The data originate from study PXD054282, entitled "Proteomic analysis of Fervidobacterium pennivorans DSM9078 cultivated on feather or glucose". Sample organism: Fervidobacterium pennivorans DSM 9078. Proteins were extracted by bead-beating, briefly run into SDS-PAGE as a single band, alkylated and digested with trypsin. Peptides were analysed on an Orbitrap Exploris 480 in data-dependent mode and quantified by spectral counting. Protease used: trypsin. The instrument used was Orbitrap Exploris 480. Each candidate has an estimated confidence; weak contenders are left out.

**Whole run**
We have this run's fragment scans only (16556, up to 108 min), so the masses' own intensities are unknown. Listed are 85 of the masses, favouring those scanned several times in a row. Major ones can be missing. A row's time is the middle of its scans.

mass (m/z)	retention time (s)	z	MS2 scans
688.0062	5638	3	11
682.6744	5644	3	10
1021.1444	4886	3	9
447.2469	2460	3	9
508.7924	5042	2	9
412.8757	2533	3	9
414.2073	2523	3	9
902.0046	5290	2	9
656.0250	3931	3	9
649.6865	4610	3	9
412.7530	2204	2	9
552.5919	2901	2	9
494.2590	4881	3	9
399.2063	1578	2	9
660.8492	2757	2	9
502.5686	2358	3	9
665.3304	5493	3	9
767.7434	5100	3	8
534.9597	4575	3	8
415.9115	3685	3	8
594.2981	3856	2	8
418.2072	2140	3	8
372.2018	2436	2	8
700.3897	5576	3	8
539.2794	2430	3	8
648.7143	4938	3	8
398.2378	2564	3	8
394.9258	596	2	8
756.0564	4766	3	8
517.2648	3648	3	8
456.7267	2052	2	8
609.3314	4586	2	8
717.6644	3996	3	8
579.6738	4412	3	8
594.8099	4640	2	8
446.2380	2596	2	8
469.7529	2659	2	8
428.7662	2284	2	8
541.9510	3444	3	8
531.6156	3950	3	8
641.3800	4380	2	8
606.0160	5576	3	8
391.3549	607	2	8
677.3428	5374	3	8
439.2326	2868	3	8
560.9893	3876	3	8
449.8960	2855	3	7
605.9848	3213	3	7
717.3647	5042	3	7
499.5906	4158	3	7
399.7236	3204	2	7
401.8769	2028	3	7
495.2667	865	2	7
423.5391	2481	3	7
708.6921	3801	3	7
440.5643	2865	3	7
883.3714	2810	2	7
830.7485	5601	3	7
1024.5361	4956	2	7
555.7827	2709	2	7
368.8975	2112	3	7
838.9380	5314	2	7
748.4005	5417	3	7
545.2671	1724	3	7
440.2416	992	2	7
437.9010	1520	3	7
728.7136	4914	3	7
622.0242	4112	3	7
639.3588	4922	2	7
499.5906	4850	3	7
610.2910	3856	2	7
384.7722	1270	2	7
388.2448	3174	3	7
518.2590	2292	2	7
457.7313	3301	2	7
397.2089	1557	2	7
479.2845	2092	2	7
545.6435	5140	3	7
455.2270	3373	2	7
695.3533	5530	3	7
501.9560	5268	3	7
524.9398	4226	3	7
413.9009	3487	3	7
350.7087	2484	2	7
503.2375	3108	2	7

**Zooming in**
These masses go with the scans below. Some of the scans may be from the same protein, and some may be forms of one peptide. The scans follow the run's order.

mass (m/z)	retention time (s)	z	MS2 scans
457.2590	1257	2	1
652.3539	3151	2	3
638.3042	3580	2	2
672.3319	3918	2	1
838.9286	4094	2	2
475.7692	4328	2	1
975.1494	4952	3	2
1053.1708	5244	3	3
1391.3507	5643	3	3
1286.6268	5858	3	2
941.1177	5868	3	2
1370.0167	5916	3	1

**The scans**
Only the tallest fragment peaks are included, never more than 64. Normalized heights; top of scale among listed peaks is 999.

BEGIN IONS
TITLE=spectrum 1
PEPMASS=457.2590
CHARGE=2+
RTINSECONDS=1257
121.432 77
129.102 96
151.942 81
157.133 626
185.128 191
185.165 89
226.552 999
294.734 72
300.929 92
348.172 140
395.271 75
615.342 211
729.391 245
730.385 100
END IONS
Peak identities:
615.342 y6
729.391 y7
185.128 b2
129.102 y1-H2O
157.133 a2
Peptide matches: {"AINPNGSLK": "favoured"}
Source protein: WD40-like repeat protein (Ferpe_0712, H9UBE2), if the peptide is right

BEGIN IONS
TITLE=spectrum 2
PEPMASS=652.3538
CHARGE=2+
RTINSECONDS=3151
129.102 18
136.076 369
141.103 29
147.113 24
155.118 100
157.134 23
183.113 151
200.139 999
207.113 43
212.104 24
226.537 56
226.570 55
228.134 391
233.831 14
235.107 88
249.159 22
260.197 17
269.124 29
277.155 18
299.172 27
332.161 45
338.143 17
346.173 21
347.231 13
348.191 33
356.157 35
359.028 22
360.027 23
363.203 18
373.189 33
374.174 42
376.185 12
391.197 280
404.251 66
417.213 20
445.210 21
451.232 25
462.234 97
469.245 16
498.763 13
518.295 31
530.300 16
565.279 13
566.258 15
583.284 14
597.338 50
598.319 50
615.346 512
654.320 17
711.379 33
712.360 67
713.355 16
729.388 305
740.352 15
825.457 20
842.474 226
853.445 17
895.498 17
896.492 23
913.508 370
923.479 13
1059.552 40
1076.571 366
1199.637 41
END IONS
Peak identities:
147.113 y1
260.197 y2
347.231 y3
404.251 y4
518.295 y5
615.346 y6
729.388 y7
842.474 y8
913.508 y9
1076.571 y10
228.134 b2
391.197 b3
462.234 b4
129.102 y1-H2O
597.338 y6-H2O
598.319 y6-NH3
299.172 y6-H2O(2+)
711.379 y7-H2O
712.360 y7-NH3
895.498 y9-H2O
1059.552 y10-NH3
373.189 b3-H2O
374.174 b3-NH3
445.210 b4-NH3
200.139 a2
363.203 a3
207.113 internal-YA-CO
212.104 internal-NP
235.107 internal-YA
249.159 internal-LY-CO
269.124 internal-PNG
277.155 internal-LY
348.191 internal-LYA
356.157 internal-PNGS
136.076 Imm-Y
Peptide matches: {"NLYAINPNGSLK": "secure"}
Source protein: WD40-like repeat protein (Ferpe_0712, H9UBE2)

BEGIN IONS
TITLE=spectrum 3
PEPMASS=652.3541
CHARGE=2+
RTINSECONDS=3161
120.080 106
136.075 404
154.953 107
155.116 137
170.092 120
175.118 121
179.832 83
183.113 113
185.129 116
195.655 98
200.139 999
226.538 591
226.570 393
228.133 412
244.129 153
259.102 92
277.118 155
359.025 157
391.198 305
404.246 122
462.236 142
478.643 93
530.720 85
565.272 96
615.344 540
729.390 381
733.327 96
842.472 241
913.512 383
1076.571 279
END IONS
Same precursor as scan 2 and at about the same time. Recurring here: scan 2's b3, b4, y4, y6, y7, y8, y9 and y10.
Peak identities:
404.246 y4
615.344 y6
729.390 y7
842.472 y8
913.512 y9
1076.571 y10
228.133 b2
391.198 b3
462.236 b4
200.139 a2
185.129 internal-AI
259.102 internal-NGS
136.075 Imm-Y
Peptide matches: {"NLYAINPNGSLK": "secure"}
Source protein: WD40-like repeat protein (Ferpe_0712, H9UBE2)

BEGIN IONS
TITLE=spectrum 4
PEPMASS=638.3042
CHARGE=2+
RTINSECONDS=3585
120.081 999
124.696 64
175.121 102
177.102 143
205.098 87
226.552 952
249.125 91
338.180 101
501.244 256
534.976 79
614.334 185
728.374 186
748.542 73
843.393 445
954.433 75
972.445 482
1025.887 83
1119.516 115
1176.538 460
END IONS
Peak identities:
175.121 y1
338.180 y2
501.244 y3
614.334 y4
728.374 y5
843.393 y6
972.445 y7
1119.516 y8
1176.538 y9
954.433 y7-H2O
177.102 internal-GF-CO
205.098 internal-GF
120.081 Imm-F
Peptide matches: {"VGFEDNIYYR": "secure"}
Source protein: 3-keto-5-aminohexanoate cleavage protein (Ferpe_0539, H9UAY4)

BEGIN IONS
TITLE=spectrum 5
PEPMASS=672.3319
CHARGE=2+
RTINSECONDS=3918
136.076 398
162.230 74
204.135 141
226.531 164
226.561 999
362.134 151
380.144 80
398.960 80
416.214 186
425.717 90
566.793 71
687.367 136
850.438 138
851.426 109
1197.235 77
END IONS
Peak identities:
204.135 y2
416.214 y4
687.367 y7
850.438 y8
425.717 y8(2+)
380.144 b3
362.134 b3-H2O
136.076 Imm-Y
Peptide matches: {"DTYLYAISPDGK at M+1": "probable"}
Source protein: WD40-like repeat protein (Ferpe_0574, H9UB14)

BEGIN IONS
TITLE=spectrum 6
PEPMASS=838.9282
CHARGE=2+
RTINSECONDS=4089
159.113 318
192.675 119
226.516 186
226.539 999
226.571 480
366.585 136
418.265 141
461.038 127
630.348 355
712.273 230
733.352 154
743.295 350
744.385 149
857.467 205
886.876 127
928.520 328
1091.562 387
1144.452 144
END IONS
Peak identities:
418.265 y4
630.348 y6
744.385 y7
857.467 y8
928.520 y9
1091.562 y10
159.113 a2
Peptide matches: {"SVDGNLYALNPDGTLK": "probable"}
Source protein: WD40-like repeat protein (Ferpe_0712, H9UBE2)

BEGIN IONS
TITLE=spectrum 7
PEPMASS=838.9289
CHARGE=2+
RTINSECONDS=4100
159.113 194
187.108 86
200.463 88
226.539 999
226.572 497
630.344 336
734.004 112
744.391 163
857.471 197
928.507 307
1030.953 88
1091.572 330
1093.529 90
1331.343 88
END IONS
Same precursor as scan 6 and at about the same time. Shared peaks include that scan's y6, y7, y8, y9 and y10.
Peak identities:
630.344 y6
744.391 y7
857.471 y8
928.507 y9
1091.572 y10
187.108 b2
159.113 a2
Peptide matches: {"SVDGNLYALNPDGTLK": "probable"}
Source protein: WD40-like repeat protein (Ferpe_0712, H9UBE2)

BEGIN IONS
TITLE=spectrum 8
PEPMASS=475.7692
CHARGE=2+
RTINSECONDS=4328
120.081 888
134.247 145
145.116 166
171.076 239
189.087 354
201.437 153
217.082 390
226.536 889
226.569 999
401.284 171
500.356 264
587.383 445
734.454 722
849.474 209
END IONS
Peak identities:
401.284 y3
500.356 y4
587.383 y5
734.454 y6
849.474 y7
217.082 b2
189.087 a2
120.081 Imm-F
Peptide matches: {"TDFSVLLR": "secure"}
Source protein: Phosphohydrolase (Ferpe_1640, H9UDV5)

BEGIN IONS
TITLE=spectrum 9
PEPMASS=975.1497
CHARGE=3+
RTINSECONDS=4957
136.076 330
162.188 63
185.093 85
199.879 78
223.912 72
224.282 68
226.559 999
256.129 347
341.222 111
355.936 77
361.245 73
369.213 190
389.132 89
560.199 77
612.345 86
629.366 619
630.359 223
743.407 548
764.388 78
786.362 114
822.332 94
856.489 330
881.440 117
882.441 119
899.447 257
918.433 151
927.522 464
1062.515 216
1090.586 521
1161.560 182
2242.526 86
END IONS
Peak identities:
361.245 y3
629.366 y6
743.407 y7
856.489 y8
927.522 y9
1090.586 y10
185.093 b2
256.129 b3
369.213 b4
786.362 b9
899.447 b10
1062.515 b11
1161.560 b12
612.345 y6-NH3
881.440 b10-H2O
389.132 internal-GSED
136.076 Imm-Y
882.441 b10-H2O 13C
Peptide matches: {"SPAIGSDGTIYVGSEDGNLYAINPNGTLK": "probable"}
Source protein: WD40-like repeat protein (Ferpe_0712, H9UBE2)

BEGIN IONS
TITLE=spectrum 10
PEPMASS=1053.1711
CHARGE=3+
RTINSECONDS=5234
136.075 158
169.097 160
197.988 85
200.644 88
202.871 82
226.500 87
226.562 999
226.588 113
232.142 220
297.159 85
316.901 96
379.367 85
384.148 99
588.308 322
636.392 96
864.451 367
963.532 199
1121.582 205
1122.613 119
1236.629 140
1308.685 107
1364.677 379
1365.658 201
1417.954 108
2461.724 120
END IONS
Peak identities:
232.142 y2
588.308 y6
864.451 y8
963.532 y9
1121.582 y11
1236.629 y12
1364.677 y14
169.097 internal-PA
136.075 Imm-Y
Peptide matches: {"TSIGSSGTYYGTYSSPAIGADGTVYIGALDGR": "uncertain"}
Source protein: WD40-like repeat protein (Ferpe_0712, H9UBE2), if the peptide is right

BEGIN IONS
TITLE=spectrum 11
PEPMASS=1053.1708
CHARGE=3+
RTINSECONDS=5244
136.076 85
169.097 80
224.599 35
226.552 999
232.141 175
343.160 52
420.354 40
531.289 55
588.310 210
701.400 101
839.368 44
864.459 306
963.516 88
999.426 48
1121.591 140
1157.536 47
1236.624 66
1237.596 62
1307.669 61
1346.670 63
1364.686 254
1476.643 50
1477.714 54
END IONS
Peak identities:
232.141 y2
531.289 y5
588.310 y6
701.400 y7
864.459 y8
963.516 y9
1121.591 y11
1236.624 y12
1307.669 y13
1364.686 y14
1346.670 y14-H2O
169.097 internal-PA
343.160 internal-SSPA
136.076 Imm-Y
Peptide matches: {"TSIGSSGTYYGTYSSPAIGADGTVYIGALDGR": "probable"}
Source protein: WD40-like repeat protein (Ferpe_0712, H9UBE2)

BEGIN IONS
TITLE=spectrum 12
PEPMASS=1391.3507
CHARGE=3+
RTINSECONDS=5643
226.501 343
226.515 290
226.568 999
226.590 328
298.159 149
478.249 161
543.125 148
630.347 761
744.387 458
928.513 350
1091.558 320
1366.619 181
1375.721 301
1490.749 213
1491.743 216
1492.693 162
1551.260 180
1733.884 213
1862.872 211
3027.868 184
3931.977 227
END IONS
Compared with scan 7, the neutral mass is about 2495.19 Da heavier. Shared peaks include that scan's y6, y7, y9 and y10.
Peak identities:
630.347 y6
744.387 y7
928.513 y9
1091.558 y10
1375.721 y13
1490.749 y14
1733.884 y17
478.249 b3
298.159 b2-NH3
1491.743 y14 13C
Peptide matches: {"WKYPTGDEITSSPAIGSDGTIYVGSVDGNLYALNPDGTLK": "uncertain"}
Source protein: WD40-like repeat protein (Ferpe_0712, H9UBE2), if the peptide is right

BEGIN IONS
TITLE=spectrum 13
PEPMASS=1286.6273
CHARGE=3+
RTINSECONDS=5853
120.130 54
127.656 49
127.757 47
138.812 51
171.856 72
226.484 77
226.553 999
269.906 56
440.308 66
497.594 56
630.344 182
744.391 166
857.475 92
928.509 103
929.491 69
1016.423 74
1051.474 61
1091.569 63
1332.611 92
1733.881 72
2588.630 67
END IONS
Relative to scan 7, this peptide measures about 2181.02 Da heavier. Recurring here: scan 7's y6, y7, y8, y9 and y10.
Peak identities:
630.344 y6
744.391 y7
857.475 y8
928.509 y9
1091.569 y10
1733.881 y17
1051.474 b10
1332.611 b13
Peptide matches: {"YPTGDEITSSPAIGSDGTIYVGSVDGNLYALNPDGTLK": "uncertain"}
Source protein: WD40-like repeat protein (Ferpe_0712, H9UBE2), if the peptide is right

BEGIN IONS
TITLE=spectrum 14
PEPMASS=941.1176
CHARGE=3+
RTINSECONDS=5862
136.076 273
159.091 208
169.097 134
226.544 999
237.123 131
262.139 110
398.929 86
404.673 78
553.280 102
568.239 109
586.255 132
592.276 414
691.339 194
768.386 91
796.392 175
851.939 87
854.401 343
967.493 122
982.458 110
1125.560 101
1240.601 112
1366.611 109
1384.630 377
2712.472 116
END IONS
Peak identities:
262.139 y2
592.276 y5
691.339 y6
854.401 y7
967.493 y8
1125.560 y10
1240.601 y11
1384.630 y13
586.255 b5
796.392 b7
982.458 b8
1366.611 y13-H2O
568.239 b5-H2O
237.123 a2
169.097 internal-PA
136.076 Imm-Y
159.091 Imm-W
Peptide matches: {"YTTGYPIWSSPAIGSDGTIYVGSWDK": "probable"}
Source protein: WD40-like repeat protein (Ferpe_0712, H9UBE2)

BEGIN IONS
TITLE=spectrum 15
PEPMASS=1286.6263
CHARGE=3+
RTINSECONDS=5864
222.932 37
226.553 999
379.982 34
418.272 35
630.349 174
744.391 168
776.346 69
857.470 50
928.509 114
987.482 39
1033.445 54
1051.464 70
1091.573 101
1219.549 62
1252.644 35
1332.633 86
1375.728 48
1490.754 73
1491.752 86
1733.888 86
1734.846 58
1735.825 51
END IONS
Compared with scan 7, the neutral mass is about 2181.01 Da heavier. Shared peaks include scan 7's y6, y7, y8, y9 and y10.
Peak identities:
418.272 y4
630.349 y6
744.391 y7
857.470 y8
928.509 y9
1091.573 y10
1375.728 y13
1490.754 y14
1733.888 y17
776.346 b7
1051.464 b10
1219.549 b12
1332.633 b13
1033.445 b10-H2O
1491.752 y14 13C
Peptide matches: {"YPTGDEITSSPAIGSDGTIYVGSVDGNLYALNPDGTLK": "probable"}
Source protein: WD40-like repeat protein (Ferpe_0712, H9UBE2)

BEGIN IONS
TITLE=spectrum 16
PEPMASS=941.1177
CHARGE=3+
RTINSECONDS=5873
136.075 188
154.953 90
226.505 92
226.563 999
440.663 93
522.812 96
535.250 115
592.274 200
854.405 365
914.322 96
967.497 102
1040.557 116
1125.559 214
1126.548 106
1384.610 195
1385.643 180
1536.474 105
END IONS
Same precursor as scan 14 and at about the same time. The peaks in common include scan 14's y5, y7, y8 and y10.
Peak identities:
535.250 y4
592.274 y5
854.405 y7
967.497 y8
1125.559 y10
136.075 Imm-Y
Peptide matches: {"YTTGYPIWSSPAIGSDGTIYVGSWDK": "uncertain"}
Source protein: WD40-like repeat protein (Ferpe_0712, H9UBE2), if the peptide is right

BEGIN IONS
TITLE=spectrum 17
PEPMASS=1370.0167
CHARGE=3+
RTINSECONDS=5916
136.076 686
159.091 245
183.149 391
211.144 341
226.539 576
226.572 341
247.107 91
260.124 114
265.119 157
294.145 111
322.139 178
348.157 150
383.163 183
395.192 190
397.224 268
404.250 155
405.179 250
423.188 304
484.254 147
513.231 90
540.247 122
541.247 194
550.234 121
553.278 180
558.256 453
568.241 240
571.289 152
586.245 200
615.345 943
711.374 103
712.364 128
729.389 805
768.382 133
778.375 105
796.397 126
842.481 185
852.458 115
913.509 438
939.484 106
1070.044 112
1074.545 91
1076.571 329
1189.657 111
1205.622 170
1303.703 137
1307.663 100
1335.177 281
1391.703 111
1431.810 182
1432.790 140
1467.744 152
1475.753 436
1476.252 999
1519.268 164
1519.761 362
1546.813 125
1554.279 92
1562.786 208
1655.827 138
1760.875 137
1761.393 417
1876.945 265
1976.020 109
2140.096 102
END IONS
Peak identities:
404.250 y4
615.345 y6
729.389 y7
842.481 y8
913.509 y9
1076.571 y10
1189.657 y11
1303.703 y12
1431.810 y13
1546.813 y14
1876.945 y17
1976.020 y18
1070.044 y19(2+)
1205.622 y22(2+)
1335.177 y25(2+)
1391.703 y26(2+)
1475.753 y28(2+)
1519.268 y29(2+)
1562.786 y30(2+)
1655.827 y31(2+)
1760.875 y33(2+)
265.119 b2
423.188 b4
586.245 b5
796.397 b7
711.374 y7-H2O
712.364 y7-NH3
1554.279 y30-NH3(2+)
247.107 b2-H2O
348.157 b3-H2O
405.179 b4-H2O
568.241 b5-H2O
778.375 b7-H2O
395.192 a4
558.256 a5
183.149 internal-PI-CO
211.144 internal-PI
260.124 internal-TTG
322.139 internal-TGY
397.224 internal-PIW
484.254 internal-PIWS
571.289 internal-PIWSS
136.076 Imm-Y
159.091 Imm-W
1476.252 y28(2+) 13C
1519.761 y29(2+) 13C
Peptide matches: {"YTTGYPIWSSPAIGSDGTIYVGSWDKNLYAINPNGSLK at M+2": "secure"}
Source protein: WD40-like repeat protein (Ferpe_0712, H9UBE2)

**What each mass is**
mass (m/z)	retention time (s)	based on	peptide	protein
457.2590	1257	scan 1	AINPNGSLK (uncertain)	WD40-like repeat protein (H9UBE2), if the peptide is right
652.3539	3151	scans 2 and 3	NLYAINPNGSLK	WD40-like repeat protein (H9UBE2)
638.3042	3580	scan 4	VGFEDNIYYR	3-keto-5-aminohexanoate cleavage protein (H9UAY4)
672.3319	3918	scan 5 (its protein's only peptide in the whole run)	DTYLYAISPDGK at M+1	WD40-like repeat protein (H9UB14) (rests on one peptide)
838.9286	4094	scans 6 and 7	SVDGNLYALNPDGTLK	WD40-like repeat protein (H9UBE2)
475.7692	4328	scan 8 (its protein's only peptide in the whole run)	TDFSVLLR	Phosphohydrolase (H9UDV5) (rests on one peptide)
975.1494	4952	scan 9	SPAIGSDGTIYVGSEDGNLYAINPNGTLK	WD40-like repeat protein (H9UBE2)
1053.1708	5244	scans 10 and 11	TSIGSSGTYYGTYSSPAIGADGTVYIGALDGR	WD40-like repeat protein (H9UBE2)
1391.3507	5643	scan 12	WKYPTGDEITSSPAIGSDGTIYVGSVDGNLYALNPDGTLK (uncertain)	WD40-like repeat protein (H9UBE2), if the peptide is right
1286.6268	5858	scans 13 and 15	YPTGDEITSSPAIGSDGTIYVGSVDGNLYALNPDGTLK	WD40-like repeat protein (H9UBE2)
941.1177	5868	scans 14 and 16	YTTGYPIWSSPAIGSDGTIYVGSWDK	WD40-like repeat protein (H9UBE2)
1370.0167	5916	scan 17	YTTGYPIWSSPAIGSDGTIYVGSWDKNLYAINPNGSLK at M+2	WD40-like repeat protein (H9UBE2)

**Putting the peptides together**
- Scans 2, 3, 6, 7, 9, 11, 14, 15 and 17: 7 peptides of WD40-like repeat protein (Ferpe_0712, H9UBE2). These scans cover residues 257-285, 328-365, 368-405 and 453-484 of its 490 residues. Scans 1, 10, 12, 13 and 16 may belong here too.